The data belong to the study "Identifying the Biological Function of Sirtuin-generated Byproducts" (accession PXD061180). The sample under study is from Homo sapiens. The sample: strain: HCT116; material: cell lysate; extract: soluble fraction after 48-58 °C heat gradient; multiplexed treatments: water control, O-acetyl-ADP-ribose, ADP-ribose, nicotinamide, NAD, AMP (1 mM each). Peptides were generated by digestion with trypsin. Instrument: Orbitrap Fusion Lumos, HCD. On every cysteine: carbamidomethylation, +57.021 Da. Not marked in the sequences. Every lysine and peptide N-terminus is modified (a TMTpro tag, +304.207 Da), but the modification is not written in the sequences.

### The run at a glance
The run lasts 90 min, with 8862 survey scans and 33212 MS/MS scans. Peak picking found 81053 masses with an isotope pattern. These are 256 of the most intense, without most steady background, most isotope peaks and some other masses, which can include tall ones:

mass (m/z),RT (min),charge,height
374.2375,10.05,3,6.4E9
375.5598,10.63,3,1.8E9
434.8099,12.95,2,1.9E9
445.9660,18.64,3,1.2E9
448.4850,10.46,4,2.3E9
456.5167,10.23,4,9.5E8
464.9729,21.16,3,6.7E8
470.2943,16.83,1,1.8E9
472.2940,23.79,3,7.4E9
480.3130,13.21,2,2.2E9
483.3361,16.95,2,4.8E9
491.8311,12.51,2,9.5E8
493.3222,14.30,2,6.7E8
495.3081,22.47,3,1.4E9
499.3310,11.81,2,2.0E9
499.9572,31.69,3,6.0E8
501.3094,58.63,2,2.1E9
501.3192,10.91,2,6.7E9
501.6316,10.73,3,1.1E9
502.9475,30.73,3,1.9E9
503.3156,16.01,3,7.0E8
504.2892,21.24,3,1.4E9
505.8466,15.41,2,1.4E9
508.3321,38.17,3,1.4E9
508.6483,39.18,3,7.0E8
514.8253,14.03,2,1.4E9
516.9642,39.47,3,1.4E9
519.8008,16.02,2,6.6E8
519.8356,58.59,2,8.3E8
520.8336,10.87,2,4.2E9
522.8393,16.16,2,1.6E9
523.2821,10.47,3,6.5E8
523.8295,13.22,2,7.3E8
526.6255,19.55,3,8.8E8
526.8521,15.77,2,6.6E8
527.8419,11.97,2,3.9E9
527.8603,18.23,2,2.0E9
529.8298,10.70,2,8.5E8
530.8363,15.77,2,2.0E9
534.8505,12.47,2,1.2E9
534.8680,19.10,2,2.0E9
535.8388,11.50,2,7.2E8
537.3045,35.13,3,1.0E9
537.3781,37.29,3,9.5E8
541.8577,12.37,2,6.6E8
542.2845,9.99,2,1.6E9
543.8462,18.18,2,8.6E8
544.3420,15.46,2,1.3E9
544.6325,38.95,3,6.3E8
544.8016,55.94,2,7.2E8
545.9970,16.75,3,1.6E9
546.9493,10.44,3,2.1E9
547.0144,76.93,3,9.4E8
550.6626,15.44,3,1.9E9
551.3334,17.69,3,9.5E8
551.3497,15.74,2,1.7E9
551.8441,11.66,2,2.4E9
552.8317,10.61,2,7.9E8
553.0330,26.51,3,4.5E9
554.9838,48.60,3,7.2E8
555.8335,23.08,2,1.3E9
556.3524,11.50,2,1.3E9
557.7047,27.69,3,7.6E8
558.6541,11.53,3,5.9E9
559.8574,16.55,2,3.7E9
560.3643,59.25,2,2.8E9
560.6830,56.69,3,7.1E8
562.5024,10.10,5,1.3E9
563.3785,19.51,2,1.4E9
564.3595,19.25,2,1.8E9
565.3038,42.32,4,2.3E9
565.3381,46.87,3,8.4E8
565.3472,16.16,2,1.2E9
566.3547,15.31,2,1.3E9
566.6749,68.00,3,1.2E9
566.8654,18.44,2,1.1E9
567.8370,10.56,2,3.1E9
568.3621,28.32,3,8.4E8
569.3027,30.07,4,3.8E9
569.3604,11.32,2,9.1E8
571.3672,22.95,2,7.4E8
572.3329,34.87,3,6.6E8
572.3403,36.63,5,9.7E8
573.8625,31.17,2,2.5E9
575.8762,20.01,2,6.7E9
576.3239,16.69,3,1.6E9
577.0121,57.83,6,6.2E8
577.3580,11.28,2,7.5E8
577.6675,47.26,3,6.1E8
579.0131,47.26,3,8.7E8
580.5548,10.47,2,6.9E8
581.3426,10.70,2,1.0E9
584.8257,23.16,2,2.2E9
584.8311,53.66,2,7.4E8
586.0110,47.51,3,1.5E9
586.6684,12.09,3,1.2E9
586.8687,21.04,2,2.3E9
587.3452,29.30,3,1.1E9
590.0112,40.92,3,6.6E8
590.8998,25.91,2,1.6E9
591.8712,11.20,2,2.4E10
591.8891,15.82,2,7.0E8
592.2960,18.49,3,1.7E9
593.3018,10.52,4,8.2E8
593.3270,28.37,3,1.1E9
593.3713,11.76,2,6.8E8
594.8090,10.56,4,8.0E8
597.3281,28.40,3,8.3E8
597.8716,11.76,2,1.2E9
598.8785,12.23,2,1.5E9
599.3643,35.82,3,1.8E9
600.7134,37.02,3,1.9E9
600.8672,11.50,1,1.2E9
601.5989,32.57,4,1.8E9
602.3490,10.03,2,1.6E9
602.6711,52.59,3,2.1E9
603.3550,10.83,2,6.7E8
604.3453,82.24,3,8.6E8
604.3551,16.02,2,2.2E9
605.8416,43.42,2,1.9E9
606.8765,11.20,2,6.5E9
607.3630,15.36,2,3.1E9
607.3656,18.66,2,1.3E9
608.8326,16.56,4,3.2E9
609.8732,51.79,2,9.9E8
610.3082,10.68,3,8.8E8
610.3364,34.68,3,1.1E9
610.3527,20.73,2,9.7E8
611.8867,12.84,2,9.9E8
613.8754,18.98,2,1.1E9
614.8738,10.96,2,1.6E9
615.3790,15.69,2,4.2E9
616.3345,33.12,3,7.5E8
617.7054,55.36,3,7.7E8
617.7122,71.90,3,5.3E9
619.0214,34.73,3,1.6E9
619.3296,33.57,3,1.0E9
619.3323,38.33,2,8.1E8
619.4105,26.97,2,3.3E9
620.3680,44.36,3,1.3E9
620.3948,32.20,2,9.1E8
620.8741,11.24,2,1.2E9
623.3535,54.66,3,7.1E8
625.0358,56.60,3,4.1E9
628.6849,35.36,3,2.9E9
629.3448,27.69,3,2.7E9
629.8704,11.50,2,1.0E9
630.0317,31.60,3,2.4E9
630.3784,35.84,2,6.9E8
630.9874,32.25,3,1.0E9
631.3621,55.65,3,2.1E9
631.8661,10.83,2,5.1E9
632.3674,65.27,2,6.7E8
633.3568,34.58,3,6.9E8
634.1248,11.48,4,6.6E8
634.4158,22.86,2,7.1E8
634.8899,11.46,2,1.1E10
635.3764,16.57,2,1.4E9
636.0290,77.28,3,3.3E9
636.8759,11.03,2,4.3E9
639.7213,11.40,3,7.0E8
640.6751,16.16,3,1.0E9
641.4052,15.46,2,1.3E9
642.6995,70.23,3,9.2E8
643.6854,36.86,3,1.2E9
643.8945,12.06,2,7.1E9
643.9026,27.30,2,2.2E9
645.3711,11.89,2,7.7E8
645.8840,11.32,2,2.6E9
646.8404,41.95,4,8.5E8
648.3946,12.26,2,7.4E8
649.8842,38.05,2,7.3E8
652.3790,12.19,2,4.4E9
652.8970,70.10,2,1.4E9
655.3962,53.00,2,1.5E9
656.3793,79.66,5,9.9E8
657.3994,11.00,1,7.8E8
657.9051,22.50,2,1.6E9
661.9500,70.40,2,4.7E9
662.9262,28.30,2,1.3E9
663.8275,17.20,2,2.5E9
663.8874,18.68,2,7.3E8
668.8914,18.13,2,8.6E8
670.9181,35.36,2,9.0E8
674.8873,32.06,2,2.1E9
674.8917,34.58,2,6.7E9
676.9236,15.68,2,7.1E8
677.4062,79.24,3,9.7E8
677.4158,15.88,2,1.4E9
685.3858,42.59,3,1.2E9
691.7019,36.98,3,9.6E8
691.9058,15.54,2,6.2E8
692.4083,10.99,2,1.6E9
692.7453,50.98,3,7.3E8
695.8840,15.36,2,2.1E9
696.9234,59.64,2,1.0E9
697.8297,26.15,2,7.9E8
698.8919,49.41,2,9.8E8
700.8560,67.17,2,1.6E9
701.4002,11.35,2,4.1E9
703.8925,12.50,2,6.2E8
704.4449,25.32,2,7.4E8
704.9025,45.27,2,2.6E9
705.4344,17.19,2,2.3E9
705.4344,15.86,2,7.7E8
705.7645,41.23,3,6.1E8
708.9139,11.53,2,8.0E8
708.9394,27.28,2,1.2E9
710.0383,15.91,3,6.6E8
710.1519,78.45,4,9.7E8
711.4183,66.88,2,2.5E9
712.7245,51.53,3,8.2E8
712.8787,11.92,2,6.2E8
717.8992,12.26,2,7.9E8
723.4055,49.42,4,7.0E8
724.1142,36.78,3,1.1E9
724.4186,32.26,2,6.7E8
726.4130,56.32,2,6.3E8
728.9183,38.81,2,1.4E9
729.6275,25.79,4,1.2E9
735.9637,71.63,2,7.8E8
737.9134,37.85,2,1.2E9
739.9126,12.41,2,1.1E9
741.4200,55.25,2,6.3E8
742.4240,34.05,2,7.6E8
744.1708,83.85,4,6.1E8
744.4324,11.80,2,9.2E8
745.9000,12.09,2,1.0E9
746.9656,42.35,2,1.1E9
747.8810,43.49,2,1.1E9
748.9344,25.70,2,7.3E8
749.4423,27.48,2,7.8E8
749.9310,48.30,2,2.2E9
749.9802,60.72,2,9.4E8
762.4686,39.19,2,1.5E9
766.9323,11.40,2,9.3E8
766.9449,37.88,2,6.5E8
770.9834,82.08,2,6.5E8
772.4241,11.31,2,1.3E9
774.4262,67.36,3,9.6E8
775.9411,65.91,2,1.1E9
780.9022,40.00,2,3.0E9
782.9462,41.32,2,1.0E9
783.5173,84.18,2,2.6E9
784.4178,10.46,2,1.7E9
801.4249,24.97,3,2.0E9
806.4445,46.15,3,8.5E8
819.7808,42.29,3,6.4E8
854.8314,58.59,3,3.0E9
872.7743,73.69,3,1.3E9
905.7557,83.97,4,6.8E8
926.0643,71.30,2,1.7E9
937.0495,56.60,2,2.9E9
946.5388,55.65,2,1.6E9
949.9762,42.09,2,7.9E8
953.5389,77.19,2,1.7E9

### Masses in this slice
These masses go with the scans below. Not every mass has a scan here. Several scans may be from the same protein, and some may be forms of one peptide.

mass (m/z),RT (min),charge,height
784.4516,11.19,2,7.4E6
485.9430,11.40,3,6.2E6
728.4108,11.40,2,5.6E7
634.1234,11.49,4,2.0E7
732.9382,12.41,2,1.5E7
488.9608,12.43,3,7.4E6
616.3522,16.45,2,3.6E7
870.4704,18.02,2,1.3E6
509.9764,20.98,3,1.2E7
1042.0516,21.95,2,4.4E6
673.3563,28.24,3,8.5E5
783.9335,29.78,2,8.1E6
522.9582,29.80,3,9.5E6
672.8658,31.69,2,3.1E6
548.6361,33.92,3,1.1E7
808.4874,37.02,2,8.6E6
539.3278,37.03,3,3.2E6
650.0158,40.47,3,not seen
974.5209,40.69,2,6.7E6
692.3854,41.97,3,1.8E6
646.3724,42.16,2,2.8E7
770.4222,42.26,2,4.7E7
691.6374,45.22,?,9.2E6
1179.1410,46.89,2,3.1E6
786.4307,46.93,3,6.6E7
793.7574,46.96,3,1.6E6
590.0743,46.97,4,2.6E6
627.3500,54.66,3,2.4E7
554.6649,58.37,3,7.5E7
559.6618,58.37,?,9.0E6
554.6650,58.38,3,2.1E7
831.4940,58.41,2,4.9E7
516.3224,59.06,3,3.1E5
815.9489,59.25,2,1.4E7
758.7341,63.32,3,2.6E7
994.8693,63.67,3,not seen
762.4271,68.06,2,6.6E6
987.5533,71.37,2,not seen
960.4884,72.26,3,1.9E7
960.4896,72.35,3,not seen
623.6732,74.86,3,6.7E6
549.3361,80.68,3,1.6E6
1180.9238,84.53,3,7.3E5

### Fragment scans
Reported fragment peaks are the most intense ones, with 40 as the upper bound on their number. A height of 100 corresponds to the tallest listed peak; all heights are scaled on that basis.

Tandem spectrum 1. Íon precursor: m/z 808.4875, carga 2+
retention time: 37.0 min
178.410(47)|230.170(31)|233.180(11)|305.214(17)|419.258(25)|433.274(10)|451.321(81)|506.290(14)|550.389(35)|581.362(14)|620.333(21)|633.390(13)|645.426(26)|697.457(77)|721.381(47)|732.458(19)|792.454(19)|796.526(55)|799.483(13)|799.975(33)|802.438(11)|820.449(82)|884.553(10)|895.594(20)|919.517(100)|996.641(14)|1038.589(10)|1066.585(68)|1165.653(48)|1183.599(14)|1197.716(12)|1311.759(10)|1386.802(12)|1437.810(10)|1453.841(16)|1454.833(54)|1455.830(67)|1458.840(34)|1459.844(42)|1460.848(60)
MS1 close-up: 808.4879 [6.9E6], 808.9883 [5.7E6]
Ion assignments:
451.32	y1+
550.39	y2+
697.46	y3+
796.53	y4+
895.59	y5+
996.64	y6+
1197.72	y8+
419.26	b1+
506.29	b2+
620.33	b3+
721.38	b4+
820.45	b5+
919.52	b6+
1066.59	b7+
1165.65	b8+
802.44	b5-H2O+
792.45	a5+
1038.59	a7+
799.48	parent-H2O++
799.98	parent-NH3++
305.21	whole tag
Likeliest peptide: NSNTVVFVK (secure)

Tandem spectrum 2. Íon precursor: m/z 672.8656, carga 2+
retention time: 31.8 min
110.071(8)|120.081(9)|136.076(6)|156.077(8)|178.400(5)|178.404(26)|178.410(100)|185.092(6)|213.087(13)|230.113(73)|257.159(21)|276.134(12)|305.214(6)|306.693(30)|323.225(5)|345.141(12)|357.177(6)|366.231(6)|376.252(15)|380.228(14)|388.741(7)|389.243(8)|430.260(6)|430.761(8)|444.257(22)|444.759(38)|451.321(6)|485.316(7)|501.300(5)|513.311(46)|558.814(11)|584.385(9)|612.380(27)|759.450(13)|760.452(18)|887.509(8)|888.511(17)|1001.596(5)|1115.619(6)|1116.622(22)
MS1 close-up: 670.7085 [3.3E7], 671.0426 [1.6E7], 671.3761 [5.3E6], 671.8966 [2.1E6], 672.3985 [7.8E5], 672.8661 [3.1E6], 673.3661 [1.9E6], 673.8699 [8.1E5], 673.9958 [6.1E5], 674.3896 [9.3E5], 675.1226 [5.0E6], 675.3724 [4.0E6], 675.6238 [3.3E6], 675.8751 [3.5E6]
Ion assignments:
230.11	y2+
345.14	y3+
376.25	b1+
513.31	b2+
612.38	b3+
759.45	b4+
380.23	b4++
887.51	b5+
444.26	b5++
1115.62	b7+
213.09	y2-NH3+
485.32	a2+
584.39	a3+
276.13	int. FQ
357.18	int. QID
110.07	imm H
120.08	imm F
305.21	whole tag
Likeliest peptide: AHVFQIDPN (secure)

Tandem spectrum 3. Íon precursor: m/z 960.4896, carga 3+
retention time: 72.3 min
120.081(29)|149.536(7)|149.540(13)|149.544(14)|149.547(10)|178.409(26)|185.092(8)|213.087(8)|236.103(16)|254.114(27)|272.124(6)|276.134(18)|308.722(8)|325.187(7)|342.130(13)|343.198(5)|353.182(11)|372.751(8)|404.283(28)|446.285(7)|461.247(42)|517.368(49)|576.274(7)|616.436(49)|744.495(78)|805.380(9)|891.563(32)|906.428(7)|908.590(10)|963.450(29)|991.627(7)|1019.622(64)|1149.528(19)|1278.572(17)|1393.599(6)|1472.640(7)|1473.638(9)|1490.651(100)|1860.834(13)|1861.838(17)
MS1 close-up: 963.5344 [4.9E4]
Ion assignments:
461.25	y4+
576.27	y5+
805.38	y7+
906.43	y8+
963.45	y9+
1149.53	y10+
1278.57	y11+
1393.60	y12+
1490.65	y13+
1860.83	y17+
404.28	b1+
517.37	b2+
616.44	b3+
744.50	b4+
891.56	b5+
1019.62	b6+
1472.64	y13-H2O+
1473.64	y13-NH3+
991.63	a6+
185.09	int. PS
213.09	int. PD
254.11	int. PSS-H2O
272.12	int. PSS
276.13	int. QF
342.13	int. PDE
120.08	imm F
1861.84	y17+ 13C
Likeliest peptide: VIVQFQPSSVPDEWGTTQDGQTR (secure)

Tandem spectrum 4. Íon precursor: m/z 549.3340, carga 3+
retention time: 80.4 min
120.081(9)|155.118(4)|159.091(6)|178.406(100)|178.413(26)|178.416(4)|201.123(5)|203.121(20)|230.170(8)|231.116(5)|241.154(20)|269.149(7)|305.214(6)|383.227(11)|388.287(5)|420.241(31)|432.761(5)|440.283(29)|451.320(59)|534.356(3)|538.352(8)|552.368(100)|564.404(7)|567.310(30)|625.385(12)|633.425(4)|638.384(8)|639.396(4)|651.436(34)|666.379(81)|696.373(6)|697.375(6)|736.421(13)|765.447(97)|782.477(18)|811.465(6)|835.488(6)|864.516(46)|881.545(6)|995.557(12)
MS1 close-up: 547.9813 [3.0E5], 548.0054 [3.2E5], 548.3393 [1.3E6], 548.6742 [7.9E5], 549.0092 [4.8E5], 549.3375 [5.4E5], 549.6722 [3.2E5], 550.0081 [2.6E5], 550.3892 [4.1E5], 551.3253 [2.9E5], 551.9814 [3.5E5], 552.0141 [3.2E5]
Ion assignments:
451.32	y1+
552.37	y2+
651.44	y3+
782.48	y4+
881.55	y5+
420.24	b1+
567.31	b2+
666.38	b3+
765.45	b4+
864.52	b5+
995.56	b6+
534.36	y2-H2O+
633.43	y3-H2O+
383.23	y4-NH3++
432.76	y5-NH3++
638.38	a3+
201.12	int. VT
203.12	int. VM-CO
231.12	int. VM
120.08	imm F
305.21	whole tag
Likeliest peptide: N[Deamidated]FVVVMVTK (secure)

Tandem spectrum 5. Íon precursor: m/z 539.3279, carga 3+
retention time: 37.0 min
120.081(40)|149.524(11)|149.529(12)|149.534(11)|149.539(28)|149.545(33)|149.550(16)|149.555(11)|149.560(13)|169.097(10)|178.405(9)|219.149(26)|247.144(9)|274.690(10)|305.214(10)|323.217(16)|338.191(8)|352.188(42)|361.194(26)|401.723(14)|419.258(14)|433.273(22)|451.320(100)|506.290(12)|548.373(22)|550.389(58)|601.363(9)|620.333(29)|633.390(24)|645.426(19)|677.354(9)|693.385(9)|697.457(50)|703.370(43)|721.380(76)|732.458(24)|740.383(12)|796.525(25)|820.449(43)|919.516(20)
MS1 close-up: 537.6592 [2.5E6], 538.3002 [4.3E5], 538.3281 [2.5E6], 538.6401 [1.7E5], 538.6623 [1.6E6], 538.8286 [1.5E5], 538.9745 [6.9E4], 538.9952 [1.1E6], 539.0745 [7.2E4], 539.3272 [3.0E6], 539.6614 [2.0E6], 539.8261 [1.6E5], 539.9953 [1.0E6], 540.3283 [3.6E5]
The same neutral mass as scan 1, in a different charge state and at about the same time. The peaks in common include scan 1's b3+, b4+, b5+, b6+, y1+, y2+, y3+ and y4+.
Ion assignments:
451.32	y1+
550.39	y2+
697.46	y3+
796.53	y4+
419.26	b1+
506.29	b2+
620.33	b3+
721.38	b4+
820.45	b5+
919.52	b6+
703.37	b4-H2O+
693.39	a4+
219.15	int. VF-CO
247.14	int. VF
120.08	imm F
305.21	whole tag
Likeliest peptide: NSNTVVFVK (secure)

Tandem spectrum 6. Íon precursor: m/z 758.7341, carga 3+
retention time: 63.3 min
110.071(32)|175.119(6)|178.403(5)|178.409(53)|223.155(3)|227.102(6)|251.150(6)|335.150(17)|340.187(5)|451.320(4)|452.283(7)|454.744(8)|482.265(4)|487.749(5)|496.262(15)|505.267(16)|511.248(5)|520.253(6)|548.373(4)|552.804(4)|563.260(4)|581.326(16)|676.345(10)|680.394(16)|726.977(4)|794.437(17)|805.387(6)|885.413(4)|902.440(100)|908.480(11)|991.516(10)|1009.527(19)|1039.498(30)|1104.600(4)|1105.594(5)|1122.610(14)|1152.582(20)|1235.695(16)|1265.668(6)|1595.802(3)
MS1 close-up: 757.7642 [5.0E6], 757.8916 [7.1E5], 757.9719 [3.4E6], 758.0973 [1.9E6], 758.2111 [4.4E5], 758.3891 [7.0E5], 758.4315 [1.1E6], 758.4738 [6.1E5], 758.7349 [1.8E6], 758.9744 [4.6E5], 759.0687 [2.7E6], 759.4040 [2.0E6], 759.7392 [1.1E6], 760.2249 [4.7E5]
Ion assignments:
175.12	y1+
335.15	y2+
563.26	y4+
676.35	y5+
805.39	y6+
902.44	y7+
1039.50	y8+
520.25	y8++
1152.58	y9+
1265.67	y10+
452.28	b1+
581.33	b2+
680.39	b3+
794.44	b4+
908.48	b5+
1009.53	b6+
1122.61	b7+
1235.70	b8+
885.41	y7-NH3+
511.25	y8-H2O++
991.52	b6-H2O+
1104.60	b7-H2O+
1105.59	b7-NH3+
223.16	int. LH-CO
227.10	int. PE
251.15	int. LH
340.19	int. PEI
110.07	imm H
Likeliest peptide: FEVNNTILHPEIVECR (secure)

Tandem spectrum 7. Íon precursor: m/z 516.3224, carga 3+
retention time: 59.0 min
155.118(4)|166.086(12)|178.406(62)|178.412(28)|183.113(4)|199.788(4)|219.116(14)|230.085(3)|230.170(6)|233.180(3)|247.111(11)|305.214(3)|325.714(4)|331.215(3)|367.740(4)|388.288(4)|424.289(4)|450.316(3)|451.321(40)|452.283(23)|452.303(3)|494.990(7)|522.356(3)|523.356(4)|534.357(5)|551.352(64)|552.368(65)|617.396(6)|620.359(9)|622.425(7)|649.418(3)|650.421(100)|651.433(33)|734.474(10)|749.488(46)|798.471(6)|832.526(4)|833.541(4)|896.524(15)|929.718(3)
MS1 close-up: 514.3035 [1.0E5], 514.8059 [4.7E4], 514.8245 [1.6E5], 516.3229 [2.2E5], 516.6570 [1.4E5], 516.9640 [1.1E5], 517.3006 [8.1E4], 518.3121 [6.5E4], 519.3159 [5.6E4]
Against scan 4, this peptide measures about 99.03 Da lighter. The peaks in common include that scan's y1+, y2+ and y3+. Moved by the same mass: scan 4's b6+ to 896.52 (b5+ here).
Ion assignments:
451.32	y1+
552.37	y2+
651.43	y3+
798.47	y4+
452.28	b1+
551.35	b2+
650.42	b3+
749.49	b4+
896.52	b5+
534.36	y2-H2O+
734.47	y4-CH4SO+
833.54	y5-CH4SO+
832.53	b5-CH4SO+
424.29	a1+
523.36	a2+
622.43	a3+
494.99	parent-CH4SO+++
219.12	int. VM[Oxidation]-CO
247.11	int. VM[Oxidation]
305.21	whole tag
Likeliest peptide: FVVVM[Oxidation]VTK (secure)

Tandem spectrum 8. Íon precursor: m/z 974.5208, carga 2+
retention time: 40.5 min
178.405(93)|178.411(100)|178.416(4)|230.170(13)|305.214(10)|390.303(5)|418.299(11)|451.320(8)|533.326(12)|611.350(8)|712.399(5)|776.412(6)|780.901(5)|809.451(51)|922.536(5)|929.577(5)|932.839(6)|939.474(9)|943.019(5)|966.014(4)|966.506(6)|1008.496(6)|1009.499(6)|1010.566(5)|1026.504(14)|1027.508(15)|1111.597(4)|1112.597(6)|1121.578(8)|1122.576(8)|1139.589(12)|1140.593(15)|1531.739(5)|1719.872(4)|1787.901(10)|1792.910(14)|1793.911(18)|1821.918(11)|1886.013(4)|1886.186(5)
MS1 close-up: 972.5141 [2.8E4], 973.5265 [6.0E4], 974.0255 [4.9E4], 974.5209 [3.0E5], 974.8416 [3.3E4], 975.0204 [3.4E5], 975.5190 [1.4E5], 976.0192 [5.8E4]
Ion assignments:
451.32	y1+
611.35	y2+
712.40	y3+
809.45	y4+
922.54	y5+
418.30	b1+
533.33	b2+
776.41	b4+
939.47	b5+
1026.50	b6+
1139.59	b7+
1008.50	b6-H2O+
1121.58	b7-H2O+
390.30	a1+
1111.60	a7+
966.01	parent-NH3++
305.21	whole tag
1009.50	b6-H2O+ 13C
1027.51	b6+ 13C
1112.60	a7+ 13C
1122.58	b7-H2O+ 13C
1140.59	b7+ 13C
Likeliest peptide: IDENYSLPTCK (secure)

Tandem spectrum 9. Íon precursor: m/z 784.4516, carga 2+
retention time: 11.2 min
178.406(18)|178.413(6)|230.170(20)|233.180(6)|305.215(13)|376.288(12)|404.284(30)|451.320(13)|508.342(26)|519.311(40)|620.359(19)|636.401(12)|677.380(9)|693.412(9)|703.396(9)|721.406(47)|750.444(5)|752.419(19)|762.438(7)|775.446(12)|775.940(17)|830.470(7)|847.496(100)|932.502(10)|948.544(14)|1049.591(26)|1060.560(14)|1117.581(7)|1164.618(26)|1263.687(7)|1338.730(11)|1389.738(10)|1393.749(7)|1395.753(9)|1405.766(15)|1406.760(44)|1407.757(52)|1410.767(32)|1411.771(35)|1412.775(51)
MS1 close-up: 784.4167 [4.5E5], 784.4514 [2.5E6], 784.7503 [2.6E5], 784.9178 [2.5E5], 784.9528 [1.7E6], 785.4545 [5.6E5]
Ion assignments:
451.32	y1+
508.34	y2+
636.40	y3+
750.44	y4+
847.50	y5+
948.54	y6+
1049.59	y7+
1164.62	y8+
404.28	b1+
519.31	b2+
620.36	b3+
721.41	b4+
932.50	b6+
1060.56	b7+
1117.58	b8+
830.47	y5-NH3+
703.40	b4-H2O+
376.29	a1+
693.41	a4+
775.45	parent-H2O++
775.94	parent-NH3++
305.22	whole tag
Likeliest peptide: VDTTPNQGK (secure)

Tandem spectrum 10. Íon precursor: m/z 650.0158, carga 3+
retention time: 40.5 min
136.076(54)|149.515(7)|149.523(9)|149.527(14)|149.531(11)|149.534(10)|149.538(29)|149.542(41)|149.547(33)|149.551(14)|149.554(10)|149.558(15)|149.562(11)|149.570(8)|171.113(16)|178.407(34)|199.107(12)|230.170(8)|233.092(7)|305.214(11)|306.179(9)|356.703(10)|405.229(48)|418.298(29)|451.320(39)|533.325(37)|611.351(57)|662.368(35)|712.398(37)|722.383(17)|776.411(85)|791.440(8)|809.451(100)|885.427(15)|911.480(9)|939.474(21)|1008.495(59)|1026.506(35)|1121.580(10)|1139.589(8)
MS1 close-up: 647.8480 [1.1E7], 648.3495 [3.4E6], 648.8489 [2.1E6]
The same neutral mass as scan 8, in a different charge state and at about the same time. The peaks in common include that scan's b4+, b5+, b6+, b7+, y1+, y2+, y3+ and y4+.
Ion assignments:
451.32	y1+
611.35	y2+
306.18	y2++
712.40	y3+
356.70	y3++
809.45	y4+
405.23	y4++
418.30	b1+
533.33	b2+
662.37	b3+
776.41	b4+
939.47	b5+
1026.51	b6+
1139.59	b7+
791.44	y4-H2O+
1008.50	b6-H2O+
1121.58	b7-H2O+
911.48	a5+
171.11	int. PT-CO
199.11	int. PT
136.08	imm Y
305.21	whole tag
Likeliest peptide: IDENYSLPTCK (secure)

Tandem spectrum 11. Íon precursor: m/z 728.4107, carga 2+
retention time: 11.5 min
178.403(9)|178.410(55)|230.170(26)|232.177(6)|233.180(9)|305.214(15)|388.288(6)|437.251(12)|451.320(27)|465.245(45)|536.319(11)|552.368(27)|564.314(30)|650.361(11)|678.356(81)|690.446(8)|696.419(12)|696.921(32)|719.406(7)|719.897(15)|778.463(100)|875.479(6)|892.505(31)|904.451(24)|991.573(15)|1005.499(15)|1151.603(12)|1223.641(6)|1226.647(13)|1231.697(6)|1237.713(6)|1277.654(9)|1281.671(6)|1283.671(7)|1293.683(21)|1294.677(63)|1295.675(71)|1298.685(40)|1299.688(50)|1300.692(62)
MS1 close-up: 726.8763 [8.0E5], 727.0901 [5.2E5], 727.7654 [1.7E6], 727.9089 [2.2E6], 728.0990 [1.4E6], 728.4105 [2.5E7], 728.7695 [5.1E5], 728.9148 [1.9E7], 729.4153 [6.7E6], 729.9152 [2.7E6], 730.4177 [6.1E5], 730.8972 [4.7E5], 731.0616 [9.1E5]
Ion assignments:
451.32	y1+
552.37	y2+
778.46	y4+
892.51	y5+
991.57	y6+
465.25	b1+
564.31	b2+
678.36	b3+
904.45	b5+
1005.50	b6+
875.48	y5-NH3+
437.25	a1+
536.32	a2+
650.36	a3+
719.41	parent-H2O++
719.90	parent-NH3++
305.21	whole tag
Likeliest peptide: CVNPETK (secure)

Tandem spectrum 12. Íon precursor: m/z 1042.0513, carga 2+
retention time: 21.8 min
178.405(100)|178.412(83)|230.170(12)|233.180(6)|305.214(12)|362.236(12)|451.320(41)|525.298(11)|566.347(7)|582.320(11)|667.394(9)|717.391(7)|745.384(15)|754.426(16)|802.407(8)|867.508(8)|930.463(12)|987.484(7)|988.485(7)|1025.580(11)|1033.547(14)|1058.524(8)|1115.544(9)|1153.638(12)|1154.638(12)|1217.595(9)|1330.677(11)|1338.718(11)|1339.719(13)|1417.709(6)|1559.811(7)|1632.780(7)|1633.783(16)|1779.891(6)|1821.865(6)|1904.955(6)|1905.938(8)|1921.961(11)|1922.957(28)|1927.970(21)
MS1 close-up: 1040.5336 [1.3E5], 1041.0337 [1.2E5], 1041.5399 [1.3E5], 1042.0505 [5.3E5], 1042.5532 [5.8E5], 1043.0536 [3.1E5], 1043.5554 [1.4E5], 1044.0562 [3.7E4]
Ion assignments:
451.32	y1+
566.35	y2+
667.39	y3+
754.43	y4+
867.51	y5+
1025.58	y7+
1153.64	y9+
1338.72	y11+
362.24	b1+
525.30	b2+
582.32	b3+
745.38	b4+
802.41	b5+
930.46	b6+
987.48	b7+
1058.52	b8+
1115.54	b9+
1632.78	b14+
717.39	a4+
1033.55	parent-NH3++
305.21	whole tag
988.49	b7+ 13C
1154.64	y9+ 13C
1339.72	y11+ 13C
Likeliest peptide: GYGYGQGAGTLSTDK (secure)

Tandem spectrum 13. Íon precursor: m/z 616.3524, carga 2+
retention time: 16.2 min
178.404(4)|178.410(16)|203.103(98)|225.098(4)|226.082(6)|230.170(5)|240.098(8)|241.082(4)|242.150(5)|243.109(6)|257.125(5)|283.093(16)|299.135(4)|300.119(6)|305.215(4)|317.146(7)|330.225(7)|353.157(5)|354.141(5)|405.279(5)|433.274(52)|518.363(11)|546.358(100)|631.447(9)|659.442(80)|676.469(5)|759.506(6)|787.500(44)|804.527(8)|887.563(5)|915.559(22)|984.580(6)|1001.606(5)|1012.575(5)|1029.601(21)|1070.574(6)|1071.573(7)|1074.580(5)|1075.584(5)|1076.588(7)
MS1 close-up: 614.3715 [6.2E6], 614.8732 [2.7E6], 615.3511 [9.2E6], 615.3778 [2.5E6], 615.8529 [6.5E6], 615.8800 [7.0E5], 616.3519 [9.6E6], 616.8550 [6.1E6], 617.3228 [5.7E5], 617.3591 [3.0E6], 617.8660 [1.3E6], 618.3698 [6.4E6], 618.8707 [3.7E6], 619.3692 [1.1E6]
Ion assignments:
203.10	y2+
317.15	y3+
433.27	b1+
546.36	b2+
659.44	b3+
787.50	b4+
915.56	b5+
1029.60	b6+
299.14	y3-H2O+
300.12	y3-NH3+
1012.58	b6-NH3+
405.28	a1+
518.36	a2+
631.45	a3+
759.51	a4+
887.56	a5+
1001.61	a6+
242.15	int. IQ
243.11	int. QN
257.13	int. QQ
305.22	whole tag
Likeliest peptide: QIIQQNPS (secure)

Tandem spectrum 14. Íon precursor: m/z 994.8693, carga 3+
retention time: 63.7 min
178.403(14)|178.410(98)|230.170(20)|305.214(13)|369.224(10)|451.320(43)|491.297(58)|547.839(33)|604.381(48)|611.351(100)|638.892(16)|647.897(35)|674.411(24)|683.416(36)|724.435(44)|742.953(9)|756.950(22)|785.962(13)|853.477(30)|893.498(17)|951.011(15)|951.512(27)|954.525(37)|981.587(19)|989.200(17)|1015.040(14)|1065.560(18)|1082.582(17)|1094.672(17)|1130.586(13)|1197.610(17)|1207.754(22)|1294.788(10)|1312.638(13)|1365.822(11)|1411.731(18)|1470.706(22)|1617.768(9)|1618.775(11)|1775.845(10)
Ion assignments:
451.32	y1+
611.35	y2+
724.44	y3+
853.48	y4+
954.53	y5+
1082.58	y6+
1197.61	y7+
1312.64	y8+
1470.71	y10+
1617.77	y11+
1775.85	y13+
981.59	b3+
491.30	b3++
1094.67	b4+
547.84	b4++
1207.75	b5+
604.38	b5++
1294.79	b6+
647.90	b6++
1365.82	b7+
683.42	b7++
756.95	b8++
893.50	b11++
951.01	b12++
1015.04	b13++
1065.56	b14++
638.89	b6-H2O++
674.41	b7-H2O++
989.20	parent-NH3+++
305.21	whole tag
951.51	b12++ 13C
1618.78	y11+ 13C
Likeliest peptide: KEDLISAFGTDDQTEICK (secure)

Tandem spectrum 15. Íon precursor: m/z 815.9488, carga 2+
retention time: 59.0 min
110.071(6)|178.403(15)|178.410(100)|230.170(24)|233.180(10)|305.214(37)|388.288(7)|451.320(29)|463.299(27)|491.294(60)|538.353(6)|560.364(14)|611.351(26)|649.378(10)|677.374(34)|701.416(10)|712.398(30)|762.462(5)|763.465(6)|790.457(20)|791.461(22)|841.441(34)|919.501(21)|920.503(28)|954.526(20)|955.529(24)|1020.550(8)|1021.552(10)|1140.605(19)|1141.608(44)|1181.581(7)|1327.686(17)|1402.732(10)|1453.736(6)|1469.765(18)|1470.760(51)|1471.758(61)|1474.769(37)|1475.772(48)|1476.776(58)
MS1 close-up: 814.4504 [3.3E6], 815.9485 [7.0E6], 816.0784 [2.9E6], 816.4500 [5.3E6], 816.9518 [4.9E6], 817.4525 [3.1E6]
Ion assignments:
451.32	y1+
611.35	y2+
712.40	y3+
841.44	y4+
954.53	y5+
1140.61	y6+
491.29	b1+
677.37	b2+
790.46	b3+
919.50	b4+
1020.55	b5+
463.30	a1+
649.38	a2+
762.46	a3+
305.21	whole tag
955.53	y5+ 13C
1021.55	b5+ 13C
Likeliest peptide: WWIETCK (secure)

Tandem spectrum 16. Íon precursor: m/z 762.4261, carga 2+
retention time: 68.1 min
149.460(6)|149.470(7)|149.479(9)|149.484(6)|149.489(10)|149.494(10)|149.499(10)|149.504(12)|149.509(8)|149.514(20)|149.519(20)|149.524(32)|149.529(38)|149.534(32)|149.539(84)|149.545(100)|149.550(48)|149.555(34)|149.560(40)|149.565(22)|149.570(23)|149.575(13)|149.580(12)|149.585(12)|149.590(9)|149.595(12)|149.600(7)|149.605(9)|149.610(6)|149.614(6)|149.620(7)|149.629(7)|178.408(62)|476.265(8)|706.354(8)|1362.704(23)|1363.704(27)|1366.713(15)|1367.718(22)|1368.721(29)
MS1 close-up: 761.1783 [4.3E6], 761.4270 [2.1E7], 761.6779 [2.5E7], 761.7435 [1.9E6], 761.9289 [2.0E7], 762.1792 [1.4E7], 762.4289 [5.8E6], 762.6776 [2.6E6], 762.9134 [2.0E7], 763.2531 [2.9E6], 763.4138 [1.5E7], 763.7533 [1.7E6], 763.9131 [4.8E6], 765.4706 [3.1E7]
Ion assignments:
476.27	y4+
706.35	y6+
Likeliest peptide: SILAETEGMLR (uncertain)

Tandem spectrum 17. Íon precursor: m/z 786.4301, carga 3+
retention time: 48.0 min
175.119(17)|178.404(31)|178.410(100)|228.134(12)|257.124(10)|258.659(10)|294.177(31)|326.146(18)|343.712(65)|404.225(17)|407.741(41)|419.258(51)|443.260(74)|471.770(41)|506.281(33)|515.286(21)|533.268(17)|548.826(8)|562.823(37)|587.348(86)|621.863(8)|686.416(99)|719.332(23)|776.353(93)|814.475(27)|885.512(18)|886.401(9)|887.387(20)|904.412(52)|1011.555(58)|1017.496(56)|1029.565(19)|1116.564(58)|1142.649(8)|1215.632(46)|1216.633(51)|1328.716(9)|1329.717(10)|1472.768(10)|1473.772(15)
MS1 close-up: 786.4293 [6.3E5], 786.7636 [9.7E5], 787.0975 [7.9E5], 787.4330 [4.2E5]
Ion assignments:
175.12	y1+
404.23	y3+
533.27	y4+
719.33	y6+
776.35	y7+
904.41	y8+
1017.50	y9+
1116.56	y10+
1215.63	y11+
1328.72	y12+
1472.77	y14+
419.26	b1+
587.35	b3+
686.42	b4+
814.48	b5+
885.51	b6+
1029.57	b8+
1142.65	b9+
886.40	y8-H2O+
887.39	y8-NH3+
1011.56	b8-H2O+
228.13	int. VQ
257.12	int. QAG
1216.63	y11+ 13C
1329.72	y12+ 13C
1473.77	y14+ 13C
Likeliest peptide: NPAVQAGSIVVLQGGEETQR (secure)

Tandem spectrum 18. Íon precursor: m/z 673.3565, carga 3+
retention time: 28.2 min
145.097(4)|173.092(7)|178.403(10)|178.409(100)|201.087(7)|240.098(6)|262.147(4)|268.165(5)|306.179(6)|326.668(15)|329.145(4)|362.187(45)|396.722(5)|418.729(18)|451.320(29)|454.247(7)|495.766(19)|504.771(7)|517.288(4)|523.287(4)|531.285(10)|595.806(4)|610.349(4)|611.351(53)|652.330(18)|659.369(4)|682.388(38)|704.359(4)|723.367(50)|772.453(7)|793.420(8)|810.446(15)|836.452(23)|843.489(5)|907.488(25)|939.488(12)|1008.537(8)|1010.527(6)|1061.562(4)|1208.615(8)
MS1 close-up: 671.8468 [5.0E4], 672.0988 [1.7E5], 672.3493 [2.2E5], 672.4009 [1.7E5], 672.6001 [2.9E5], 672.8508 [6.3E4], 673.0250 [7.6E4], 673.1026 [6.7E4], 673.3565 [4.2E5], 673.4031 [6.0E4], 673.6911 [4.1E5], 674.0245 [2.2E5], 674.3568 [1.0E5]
Ion assignments:
451.32	y1+
611.35	y2+
306.18	y2++
682.39	y3+
810.45	y4+
939.49	y5+
1010.53	y6+
523.29	b2+
652.33	b3+
723.37	b4+
836.45	b5+
907.49	b6+
1008.54	b7+
1208.62	b9+
793.42	y4-NH3+
659.37	b4-CH4SO+
772.45	b5-CH4SO+
843.49	b6-CH4SO+
1061.56	b8-H2O+
145.10	int. AT-CO
173.09	int. AT
201.09	int. EA
329.15	int. AEQ
Likeliest peptide: AM[Oxidation]EALATAEQACK (secure)

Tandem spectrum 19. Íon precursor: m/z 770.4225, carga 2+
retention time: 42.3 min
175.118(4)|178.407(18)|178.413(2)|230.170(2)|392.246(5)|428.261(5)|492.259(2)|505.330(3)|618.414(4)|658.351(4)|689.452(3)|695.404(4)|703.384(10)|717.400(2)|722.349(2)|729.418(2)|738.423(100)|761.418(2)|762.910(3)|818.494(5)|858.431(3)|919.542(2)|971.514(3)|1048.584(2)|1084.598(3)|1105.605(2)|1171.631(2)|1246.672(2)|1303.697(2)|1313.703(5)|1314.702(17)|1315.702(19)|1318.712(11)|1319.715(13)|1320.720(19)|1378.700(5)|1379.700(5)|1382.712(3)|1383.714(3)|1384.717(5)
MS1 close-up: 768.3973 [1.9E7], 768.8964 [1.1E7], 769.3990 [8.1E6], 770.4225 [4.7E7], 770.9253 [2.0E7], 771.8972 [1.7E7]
Ion assignments:
175.12	y1+
492.26	y4+
722.35	y6+
392.25	b1+
505.33	b2+
618.41	b3+
689.45	b4+
818.49	b5+
919.54	b6+
1048.58	b7+
1105.61	b8+
428.26	y4-CH4SO+
658.35	y6-CH4SO+
858.43	y8-CH4SO+
971.51	y9-CH4SO+
1084.60	y10-CH4SO+
738.42	parent-CH4SO++
761.42	parent-H2O++
Likeliest peptide: SILAETEGM[Oxidation]LR (probable)

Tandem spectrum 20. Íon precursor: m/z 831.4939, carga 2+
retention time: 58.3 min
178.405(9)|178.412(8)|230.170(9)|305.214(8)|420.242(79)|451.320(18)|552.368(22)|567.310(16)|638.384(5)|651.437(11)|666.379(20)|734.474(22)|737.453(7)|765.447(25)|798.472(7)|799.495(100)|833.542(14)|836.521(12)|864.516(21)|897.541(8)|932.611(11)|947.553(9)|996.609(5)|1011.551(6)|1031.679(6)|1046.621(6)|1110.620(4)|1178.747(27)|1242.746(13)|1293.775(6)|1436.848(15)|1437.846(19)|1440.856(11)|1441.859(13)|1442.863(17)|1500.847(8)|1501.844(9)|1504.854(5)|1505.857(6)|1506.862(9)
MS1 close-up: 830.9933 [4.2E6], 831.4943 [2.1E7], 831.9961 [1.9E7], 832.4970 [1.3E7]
Compared with scan 4, this peptide measures about 15.99 Da heavier. Recurring here: that scan's b1+, b2+, b3+, b4+, b5+, y1+, y2+ and y3+. Moved by the same mass: that scan's b6+ to 1011.55, y4+ to 798.47, y5+ to 897.54.
Ion assignments:
451.32	y1+
552.37	y2+
651.44	y3+
798.47	y4+
897.54	y5+
996.61	y6+
1242.75	y8+
420.24	b1+
567.31	b2+
666.38	b3+
765.45	b4+
864.52	b5+
1011.55	b6+
1110.62	b7+
734.47	y4-CH4SO+
833.54	y5-CH4SO+
932.61	y6-CH4SO+
1031.68	y7-CH4SO+
1178.75	y8-CH4SO+
947.55	b6-CH4SO+
1046.62	b7-CH4SO+
638.38	a3+
737.45	a4+
836.52	a5+
799.50	parent-CH4SO++
305.21	whole tag
Likeliest peptide: N[Deamidated]FVVVM[Oxidation]VTK (secure)

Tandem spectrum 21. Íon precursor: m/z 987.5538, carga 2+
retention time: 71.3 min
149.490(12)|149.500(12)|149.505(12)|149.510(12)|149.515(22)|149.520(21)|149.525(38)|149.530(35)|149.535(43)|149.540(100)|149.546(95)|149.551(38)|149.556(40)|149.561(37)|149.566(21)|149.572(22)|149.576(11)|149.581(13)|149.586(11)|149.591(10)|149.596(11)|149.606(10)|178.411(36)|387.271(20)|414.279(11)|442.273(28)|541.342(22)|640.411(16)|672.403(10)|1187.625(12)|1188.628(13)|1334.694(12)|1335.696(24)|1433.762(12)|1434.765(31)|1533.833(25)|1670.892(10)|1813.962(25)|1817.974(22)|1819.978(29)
Ion assignments:
387.27	y3+
672.40	y6+
1187.63	y11+
1334.69	y12+
1433.76	y13+
442.27	b1+
541.34	b2+
640.41	b3+
414.28	a1+
1188.63	y11+ 13C
Likeliest peptide: HVVFGEVTEGLDVLR (probable)

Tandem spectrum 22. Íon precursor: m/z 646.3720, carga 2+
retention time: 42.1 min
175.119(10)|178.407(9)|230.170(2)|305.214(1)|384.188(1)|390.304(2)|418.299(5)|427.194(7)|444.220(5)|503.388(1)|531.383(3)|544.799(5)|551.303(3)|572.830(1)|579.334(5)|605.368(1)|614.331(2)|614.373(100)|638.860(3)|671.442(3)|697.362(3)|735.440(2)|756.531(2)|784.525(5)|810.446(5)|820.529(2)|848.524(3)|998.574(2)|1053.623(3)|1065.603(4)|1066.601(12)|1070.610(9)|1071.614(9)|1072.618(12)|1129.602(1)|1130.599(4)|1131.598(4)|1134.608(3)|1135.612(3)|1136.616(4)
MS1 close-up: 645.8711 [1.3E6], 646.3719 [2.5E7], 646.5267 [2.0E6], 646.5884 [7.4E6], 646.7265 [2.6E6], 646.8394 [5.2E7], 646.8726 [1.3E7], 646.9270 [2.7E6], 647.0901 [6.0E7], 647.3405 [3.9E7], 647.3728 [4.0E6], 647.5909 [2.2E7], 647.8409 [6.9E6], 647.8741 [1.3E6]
Ion assignments:
175.12	y1+
444.22	y4+
614.33	y6+
418.30	b1+
531.38	b2+
735.44	b4+
848.52	b5+
427.19	y4-NH3+
697.36	y7-CH4SO+
810.45	y8-CH4SO+
671.44	b4-CH4SO+
784.53	b5-CH4SO+
1053.62	b8-CH4SO+
390.30	a1+
503.39	a2+
820.53	a5+
614.37	parent-CH4SO++
305.21	whole tag
Likeliest peptide: LLM[Oxidation]GIPGDR (secure)

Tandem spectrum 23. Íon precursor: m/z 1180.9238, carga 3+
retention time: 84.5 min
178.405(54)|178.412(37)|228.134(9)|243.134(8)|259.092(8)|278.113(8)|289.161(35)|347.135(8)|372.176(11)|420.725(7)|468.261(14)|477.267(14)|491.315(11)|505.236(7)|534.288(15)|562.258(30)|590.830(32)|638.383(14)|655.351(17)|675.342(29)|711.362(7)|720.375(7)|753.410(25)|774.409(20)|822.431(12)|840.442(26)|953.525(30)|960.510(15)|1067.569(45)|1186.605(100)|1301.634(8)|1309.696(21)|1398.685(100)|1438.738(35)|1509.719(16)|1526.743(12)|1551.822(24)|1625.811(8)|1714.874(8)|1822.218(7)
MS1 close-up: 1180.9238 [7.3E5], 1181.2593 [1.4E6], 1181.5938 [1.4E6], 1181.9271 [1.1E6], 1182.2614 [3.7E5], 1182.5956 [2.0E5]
Ion assignments:
289.16	y3+
505.24	y5+
562.26	y6+
675.34	y7+
774.41	y8+
960.51	y10+
1186.61	y12+
1301.63	y13+
1398.69	y14+
1526.74	y15+
1625.81	y16+
491.32	b2+
638.38	b3+
753.41	b4+
840.44	b5+
953.53	b6+
1067.57	b7+
1309.70	b9+
1438.74	b10+
1551.82	b11+
1714.87	b12+
1509.72	y15-NH3+
822.43	b5-H2O+
228.13	int. LN
243.13	int. LE
259.09	int. EE
278.11	int. YN
372.18	int. LEE
Likeliest peptide: SVFDSLNLEEIYNSVQPDPESVVLGTDGGR (secure)

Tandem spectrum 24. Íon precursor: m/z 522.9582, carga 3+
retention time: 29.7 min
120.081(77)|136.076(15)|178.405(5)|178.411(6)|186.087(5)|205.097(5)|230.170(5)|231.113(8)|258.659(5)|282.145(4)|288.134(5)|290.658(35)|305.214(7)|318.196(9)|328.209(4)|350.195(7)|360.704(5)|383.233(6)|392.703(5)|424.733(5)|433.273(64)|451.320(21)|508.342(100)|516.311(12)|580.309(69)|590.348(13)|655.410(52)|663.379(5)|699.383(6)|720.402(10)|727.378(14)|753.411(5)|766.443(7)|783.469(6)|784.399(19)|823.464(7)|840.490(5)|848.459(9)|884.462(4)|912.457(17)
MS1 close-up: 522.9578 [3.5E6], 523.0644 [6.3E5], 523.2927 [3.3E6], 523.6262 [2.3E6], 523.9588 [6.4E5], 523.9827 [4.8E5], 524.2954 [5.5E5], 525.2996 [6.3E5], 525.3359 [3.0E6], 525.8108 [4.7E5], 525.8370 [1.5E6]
Ion assignments:
451.32	y1+
508.34	y2+
655.41	y3+
328.21	y3++
783.47	y4+
840.49	y5+
433.27	b1+
580.31	b2+
727.38	b3+
784.40	b4+
912.46	b5+
766.44	y4-NH3+
823.46	y5-NH3+
516.31	b2-CH4SO+
663.38	b3-CH4SO+
720.40	b4-CH4SO+
848.46	b5-CH4SO+
699.38	a3+
884.46	a5+
186.09	int. GQ
205.10	int. FG
120.08	imm F
305.21	whole tag
Likeliest peptide: QM[Oxidation]FGQFGK (secure)

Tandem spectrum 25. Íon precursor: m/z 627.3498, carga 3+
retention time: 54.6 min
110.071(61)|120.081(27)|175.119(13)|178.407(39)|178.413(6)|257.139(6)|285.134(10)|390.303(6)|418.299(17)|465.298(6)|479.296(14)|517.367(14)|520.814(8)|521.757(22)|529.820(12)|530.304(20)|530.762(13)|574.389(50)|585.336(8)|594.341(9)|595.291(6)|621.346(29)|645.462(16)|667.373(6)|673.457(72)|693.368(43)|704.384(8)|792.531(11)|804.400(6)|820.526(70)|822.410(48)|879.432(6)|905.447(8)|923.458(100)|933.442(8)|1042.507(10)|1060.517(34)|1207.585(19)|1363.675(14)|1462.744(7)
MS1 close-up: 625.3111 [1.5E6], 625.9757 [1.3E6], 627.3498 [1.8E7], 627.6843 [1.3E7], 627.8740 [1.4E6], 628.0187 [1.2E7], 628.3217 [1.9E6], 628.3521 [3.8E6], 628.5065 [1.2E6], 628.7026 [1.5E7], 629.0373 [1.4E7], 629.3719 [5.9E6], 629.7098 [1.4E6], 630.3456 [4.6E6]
Ion assignments:
175.12	y1+
530.30	y5+
693.37	y6+
822.41	y7+
923.46	y8+
1060.52	y9+
530.76	y9++
1207.59	y10+
1363.68	y12+
1462.74	y13+
418.30	b1+
517.37	b2+
574.39	b3+
673.46	b4+
820.53	b5+
479.30	b6++
529.82	b7++
594.34	b8++
704.38	b10++
257.14	y5-NH3++
804.40	y7-H2O+
905.45	y8-H2O+
1042.51	y9-H2O+
521.76	y9-H2O++
595.29	y10-H2O++
520.81	b7-H2O++
585.34	b8-H2O++
390.30	a1+
645.46	a4+
792.53	a5+
621.35	parent-H2O+++
285.13	int. FH
110.07	imm H
120.08	imm F
Likeliest peptide: LVGVFHTEYGALNR (secure)

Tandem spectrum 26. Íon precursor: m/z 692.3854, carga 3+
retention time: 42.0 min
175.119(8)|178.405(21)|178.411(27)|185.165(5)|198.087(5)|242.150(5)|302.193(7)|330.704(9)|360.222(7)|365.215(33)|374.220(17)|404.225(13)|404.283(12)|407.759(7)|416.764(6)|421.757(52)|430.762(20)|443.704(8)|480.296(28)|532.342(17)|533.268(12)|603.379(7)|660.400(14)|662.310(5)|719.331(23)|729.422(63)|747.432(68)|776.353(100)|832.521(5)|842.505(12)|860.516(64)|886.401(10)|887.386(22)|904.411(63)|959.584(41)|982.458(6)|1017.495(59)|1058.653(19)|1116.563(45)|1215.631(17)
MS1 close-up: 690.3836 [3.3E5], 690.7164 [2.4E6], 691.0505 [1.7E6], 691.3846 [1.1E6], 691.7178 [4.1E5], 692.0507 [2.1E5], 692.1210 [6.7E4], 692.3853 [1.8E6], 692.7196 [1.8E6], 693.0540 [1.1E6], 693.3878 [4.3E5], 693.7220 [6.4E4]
Relative to scan 17, the neutral mass is about 282.13 Da lighter. Recurring here: that scan's y3+, y4+, y6+, y7+, y8+, y9+, y10+ and y11+. Moved by the same mass: scan 17's b4+ to 404.28 (b1+ here), b5+ to 532.34 (b2+ here), b6+ to 603.38 (b3+ here), b8+ to 747.43 (b5+ here), b9+ to 860.52 (b6+ here).
Ion assignments:
175.12	y1+
404.23	y3+
533.27	y4+
662.31	y5+
719.33	y6+
776.35	y7+
904.41	y8+
1017.50	y9+
1116.56	y10+
1215.63	y11+
404.28	b1+
532.34	b2+
603.38	b3+
660.40	b4+
747.43	b5+
860.52	b6+
959.58	b7+
1058.65	b8+
886.40	y8-H2O+
887.39	y8-NH3+
443.70	y8-H2O++
729.42	b5-H2O+
842.51	b6-H2O+
832.52	a6+
242.15	int. LQ
Likeliest peptide: VQAGSIVVLQGGEETQR (secure)

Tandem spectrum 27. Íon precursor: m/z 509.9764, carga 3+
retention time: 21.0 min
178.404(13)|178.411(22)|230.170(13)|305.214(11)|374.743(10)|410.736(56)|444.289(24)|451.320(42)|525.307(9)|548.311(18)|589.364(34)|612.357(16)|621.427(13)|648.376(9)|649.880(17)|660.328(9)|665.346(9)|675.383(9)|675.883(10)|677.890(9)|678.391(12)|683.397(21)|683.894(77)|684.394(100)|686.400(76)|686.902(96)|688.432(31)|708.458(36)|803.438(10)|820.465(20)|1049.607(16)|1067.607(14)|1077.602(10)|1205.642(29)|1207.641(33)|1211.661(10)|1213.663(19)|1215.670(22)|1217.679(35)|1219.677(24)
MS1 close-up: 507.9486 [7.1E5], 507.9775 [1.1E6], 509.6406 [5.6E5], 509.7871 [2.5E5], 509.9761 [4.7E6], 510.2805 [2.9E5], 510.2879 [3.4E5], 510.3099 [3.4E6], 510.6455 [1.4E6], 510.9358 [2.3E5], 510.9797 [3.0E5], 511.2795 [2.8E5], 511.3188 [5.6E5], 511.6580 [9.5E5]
Ion assignments:
451.32	y1+
621.43	y3+
708.46	y4+
1067.61	y7+
820.47	b4+
410.74	b4++
1077.60	b7+
525.31	y7-H2O++
803.44	b4-NH3+
1049.61	a7+
305.21	whole tag
Likeliest peptide: RPFDSGLK (secure)

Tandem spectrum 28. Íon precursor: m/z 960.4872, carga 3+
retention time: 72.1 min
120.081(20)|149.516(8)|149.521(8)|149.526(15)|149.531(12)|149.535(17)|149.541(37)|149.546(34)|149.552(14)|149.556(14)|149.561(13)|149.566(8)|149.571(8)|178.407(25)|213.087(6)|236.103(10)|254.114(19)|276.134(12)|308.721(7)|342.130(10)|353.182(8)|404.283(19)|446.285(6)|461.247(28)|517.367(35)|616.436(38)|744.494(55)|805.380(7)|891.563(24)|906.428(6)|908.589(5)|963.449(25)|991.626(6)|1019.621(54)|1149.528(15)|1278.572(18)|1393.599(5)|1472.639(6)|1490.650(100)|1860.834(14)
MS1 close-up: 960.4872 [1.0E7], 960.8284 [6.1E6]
Same precursor as scan 3 and at about the same time. Recurring here: scan 3's y7+, y8+, y9+, y10+, y11+, y12+, y13+ and y17+.
Ion assignments:
461.25	y4+
805.38	y7+
906.43	y8+
963.45	y9+
1149.53	y10+
1278.57	y11+
1393.60	y12+
1490.65	y13+
1860.83	y17+
404.28	b1+
517.37	b2+
616.44	b3+
744.49	b4+
891.56	b5+
1019.62	b6+
1472.64	y13-H2O+
991.63	a6+
213.09	int. PD
276.13	int. QF
342.13	int. PDE
120.08	imm F
Likeliest peptide: VIVQFQPSSVPDEWGTTQDGQTR (secure)

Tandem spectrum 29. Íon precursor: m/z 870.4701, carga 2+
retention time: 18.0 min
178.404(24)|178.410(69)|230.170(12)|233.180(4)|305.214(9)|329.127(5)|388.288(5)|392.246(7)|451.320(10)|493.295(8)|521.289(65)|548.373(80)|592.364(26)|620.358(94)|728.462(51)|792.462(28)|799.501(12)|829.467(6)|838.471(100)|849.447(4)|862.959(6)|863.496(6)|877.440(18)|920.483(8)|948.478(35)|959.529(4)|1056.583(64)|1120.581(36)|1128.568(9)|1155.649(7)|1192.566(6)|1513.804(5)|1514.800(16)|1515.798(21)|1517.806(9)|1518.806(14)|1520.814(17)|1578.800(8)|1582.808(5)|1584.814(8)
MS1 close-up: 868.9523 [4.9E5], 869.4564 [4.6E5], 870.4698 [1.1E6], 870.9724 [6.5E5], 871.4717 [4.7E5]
Ion assignments:
451.32	y1+
548.37	y2+
792.46	y4+
863.50	y5+
1120.58	y7+
392.25	b1+
521.29	b2+
620.36	b3+
877.44	b5+
948.48	b6+
1192.57	b8+
728.46	y4-CH4SO+
799.50	y5-CH4SO+
959.53	y6-CH4SO+
1056.58	y7-CH4SO+
1155.65	y8-CH4SO+
1128.57	b8-CH4SO+
493.30	a2+
592.36	a3+
849.45	a5+
920.48	a6+
838.47	parent-CH4SO++
329.13	int. PCA
305.21	whole tag
Likeliest peptide: SEVPCAPM[Oxidation]PK (secure)

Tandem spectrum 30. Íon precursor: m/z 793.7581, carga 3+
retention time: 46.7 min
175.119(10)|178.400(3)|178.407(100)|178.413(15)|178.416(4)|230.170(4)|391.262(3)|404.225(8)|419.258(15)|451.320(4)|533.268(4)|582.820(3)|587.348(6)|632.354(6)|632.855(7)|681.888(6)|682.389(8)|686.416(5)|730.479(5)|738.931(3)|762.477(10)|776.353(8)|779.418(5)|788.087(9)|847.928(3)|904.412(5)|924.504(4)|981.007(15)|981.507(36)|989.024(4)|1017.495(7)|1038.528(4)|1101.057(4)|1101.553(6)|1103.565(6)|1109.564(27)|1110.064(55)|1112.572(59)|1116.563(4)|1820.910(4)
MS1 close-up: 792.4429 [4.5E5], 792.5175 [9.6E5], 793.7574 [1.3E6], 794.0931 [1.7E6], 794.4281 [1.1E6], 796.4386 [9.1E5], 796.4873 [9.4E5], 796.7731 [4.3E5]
Ion assignments: -
Likeliest peptide: none found

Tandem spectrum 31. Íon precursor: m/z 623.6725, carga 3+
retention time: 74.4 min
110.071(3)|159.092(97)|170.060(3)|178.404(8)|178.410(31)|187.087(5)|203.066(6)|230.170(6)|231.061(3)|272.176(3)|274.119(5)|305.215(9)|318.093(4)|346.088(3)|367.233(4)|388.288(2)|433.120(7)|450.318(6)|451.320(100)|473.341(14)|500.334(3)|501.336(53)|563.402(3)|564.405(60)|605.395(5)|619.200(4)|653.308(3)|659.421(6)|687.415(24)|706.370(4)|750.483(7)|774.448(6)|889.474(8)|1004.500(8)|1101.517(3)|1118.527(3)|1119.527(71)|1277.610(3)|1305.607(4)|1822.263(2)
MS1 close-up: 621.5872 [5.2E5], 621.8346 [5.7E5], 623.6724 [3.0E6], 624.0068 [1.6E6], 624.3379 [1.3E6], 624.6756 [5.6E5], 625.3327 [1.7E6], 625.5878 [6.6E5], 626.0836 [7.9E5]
Ion assignments:
451.32	y1+
564.41	y2+
750.48	y3+
501.34	b2+
687.42	b3+
774.45	b4+
889.47	b5+
1004.50	b6+
1119.53	b7+
1305.61	b8+
367.23	y3-NH3++
1101.52	b7-H2O+
473.34	a2+
659.42	a3+
1277.61	a8+
203.07	int. SD
231.06	int. DD
274.12	int. WS
318.09	int. SDD
346.09	int. DDD
433.12	int. SDDD
159.09	imm W
305.22	whole tag
Likeliest peptide: PVWSDDDWLK (secure)

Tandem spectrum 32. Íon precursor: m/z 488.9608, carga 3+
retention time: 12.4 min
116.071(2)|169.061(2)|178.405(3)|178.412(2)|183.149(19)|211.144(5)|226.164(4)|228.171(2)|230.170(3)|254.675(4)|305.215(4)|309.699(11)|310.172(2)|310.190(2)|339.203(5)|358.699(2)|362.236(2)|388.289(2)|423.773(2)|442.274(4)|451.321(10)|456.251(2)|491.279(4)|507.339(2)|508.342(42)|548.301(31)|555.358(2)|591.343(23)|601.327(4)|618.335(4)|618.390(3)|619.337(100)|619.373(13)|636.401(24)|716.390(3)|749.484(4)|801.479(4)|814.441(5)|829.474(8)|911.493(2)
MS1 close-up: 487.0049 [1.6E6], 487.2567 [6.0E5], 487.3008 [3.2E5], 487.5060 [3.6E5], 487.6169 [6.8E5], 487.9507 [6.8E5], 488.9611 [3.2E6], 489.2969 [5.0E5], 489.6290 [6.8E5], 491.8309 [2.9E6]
Ion assignments:
451.32	y1+
226.16	y1++
508.34	y2+
254.68	y2++
636.40	y3+
749.48	y4+
423.77	y5++
362.24	b1+
491.28	b2+
548.30	b3+
619.34	b4+
716.39	b5+
829.47	b6+
618.39	y3-H2O+
619.37	y3-NH3+
310.19	y3-NH3++
601.33	b4-H2O+
591.34	a4+
801.48	a6+
183.15	int. PI-CO
211.14	int. PI
339.20	int. PIQ
305.22	whole tag
Likeliest peptide: GEGAPIQGK (secure)

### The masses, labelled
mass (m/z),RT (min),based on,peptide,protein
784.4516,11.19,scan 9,VDTTPNQGK,RRBP1
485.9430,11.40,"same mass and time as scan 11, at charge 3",CVNPETK,SBDS
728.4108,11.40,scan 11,CVNPETK,SBDS
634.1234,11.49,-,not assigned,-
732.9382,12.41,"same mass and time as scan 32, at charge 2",GEGAPIQGK,RRBP1
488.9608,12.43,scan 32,GEGAPIQGK,RRBP1
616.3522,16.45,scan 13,QIIQQNPS,RAD23B
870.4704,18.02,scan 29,SEVPCAPM[Oxidation]PK,POP1
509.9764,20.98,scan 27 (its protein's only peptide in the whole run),RPFDSGLK,P4HA2 (rests on one peptide)
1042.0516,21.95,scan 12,GYGYGQGAGTLSTDK,CSRP1
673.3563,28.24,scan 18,AM[Oxidation]EALATAEQACK,RRBP1
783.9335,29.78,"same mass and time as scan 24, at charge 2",QM[Oxidation]FGQFGK,RBFOX1 (or a close relative)
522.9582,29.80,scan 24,QM[Oxidation]FGQFGK,RBFOX1 (or a close relative)
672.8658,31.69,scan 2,AHVFQIDPN,HOMER1 (or a close relative)
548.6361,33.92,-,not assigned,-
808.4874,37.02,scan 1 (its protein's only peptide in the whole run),NSNTVVFVK,TOX4 (rests on one peptide)
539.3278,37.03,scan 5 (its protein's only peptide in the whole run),NSNTVVFVK,TOX4 (rests on one peptide)
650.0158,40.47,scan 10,IDENYSLPTCK,SEC23IP
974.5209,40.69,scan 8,IDENYSLPTCK,SEC23IP
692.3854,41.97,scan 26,VQAGSIVVLQGGEETQR,PEPD
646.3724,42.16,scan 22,LLM[Oxidation]GIPGDR,RAD23B
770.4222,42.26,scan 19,SILAETEGM[Oxidation]LR,RRBP1
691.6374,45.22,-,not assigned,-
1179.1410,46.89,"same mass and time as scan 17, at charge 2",NPAVQAGSIVVLQGGEETQR,PEPD
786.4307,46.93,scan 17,NPAVQAGSIVVLQGGEETQR,PEPD
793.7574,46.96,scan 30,not assigned,-
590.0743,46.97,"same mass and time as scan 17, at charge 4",NPAVQAGSIVVLQGGEETQR,PEPD
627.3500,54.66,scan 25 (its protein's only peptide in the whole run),LVGVFHTEYGALNR,NIPSNAP3A (rests on one peptide)
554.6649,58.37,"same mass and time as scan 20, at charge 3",N[Deamidated]FVVVM[Oxidation]VTK,RAD23B (or a close relative)
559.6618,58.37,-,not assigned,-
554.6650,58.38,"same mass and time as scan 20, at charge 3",N[Deamidated]FVVVM[Oxidation]VTK,RAD23B (or a close relative)
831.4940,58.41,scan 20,N[Deamidated]FVVVM[Oxidation]VTK,RAD23B (or a close relative)
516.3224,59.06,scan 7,FVVVM[Oxidation]VTK,RAD23B (or a close relative)
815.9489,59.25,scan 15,WWIETCK,POP1
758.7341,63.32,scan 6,FEVNNTILHPEIVECR,PEPD
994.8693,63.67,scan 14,KEDLISAFGTDDQTEICK,SBDS
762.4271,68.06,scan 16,SILAETEGMLR (uncertain),"RRBP1, if the peptide is right"
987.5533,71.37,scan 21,HVVFGEVTEGLDVLR,PPIE
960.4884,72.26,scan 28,VIVQFQPSSVPDEWGTTQDGQTR,SEC23IP
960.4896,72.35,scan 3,VIVQFQPSSVPDEWGTTQDGQTR,SEC23IP
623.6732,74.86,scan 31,PVWSDDDWLK,PPIE
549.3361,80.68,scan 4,N[Deamidated]FVVVMVTK,RAD23B (or a close relative)
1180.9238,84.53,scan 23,SVFDSLNLEEIYNSVQPDPESVVLGTDGGR,SEC23IP

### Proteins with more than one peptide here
- Scans 3, 8, 10, 23 and 28: 3 peptides of SEC23-interacting protein (SEC23IP, Q9Y6Y8). These scans cover residues 289-318, 398-420 and 805-815 of its 1000 residues.
- Scans 4, 7, 13, 20 and 22: 4 peptides of UV excision repair protein RAD23 homolog B (RAD23B, P54727). These scans cover residues 68-76, 225-233 and 290-297 of its 409 residues. 2 of the peptides could also come from a close relative.
- Scans 6, 17 and 26: 3 peptides of Xaa-Pro dipeptidase (PEPD, P12955). These scans cover residues 37-56 and 169-184 of its 493 residues.
- Scans 9, 18, 19 and 32: 4 peptides of Ribosome-binding protein 1 (RRBP1, Q9P2E9). These scans cover residues 272-280, 540-548, 1027-1039 and 1133-1143 of its 1410 residues. Scan 16 may belong here too.
- Scans 11 and 14: 2 peptides of Ribosome maturation protein SBDS (SBDS, Q9Y3A5). These scans cover residues 68-85 and 119-125 of its 250 residues.
- Scans 15 and 29: 2 peptides of Ribonucleases P/MRP protein subunit POP1 (POP1, Q99575). These scans cover residues 466-472 and 741-750 of its 1024 residues.
- Scans 21 and 31: 2 peptides of Peptidyl-prolyl cis-trans isomerase E (PPIE, Q9UNP9). These scans cover residues 94-103 and 262-276 of its 301 residues.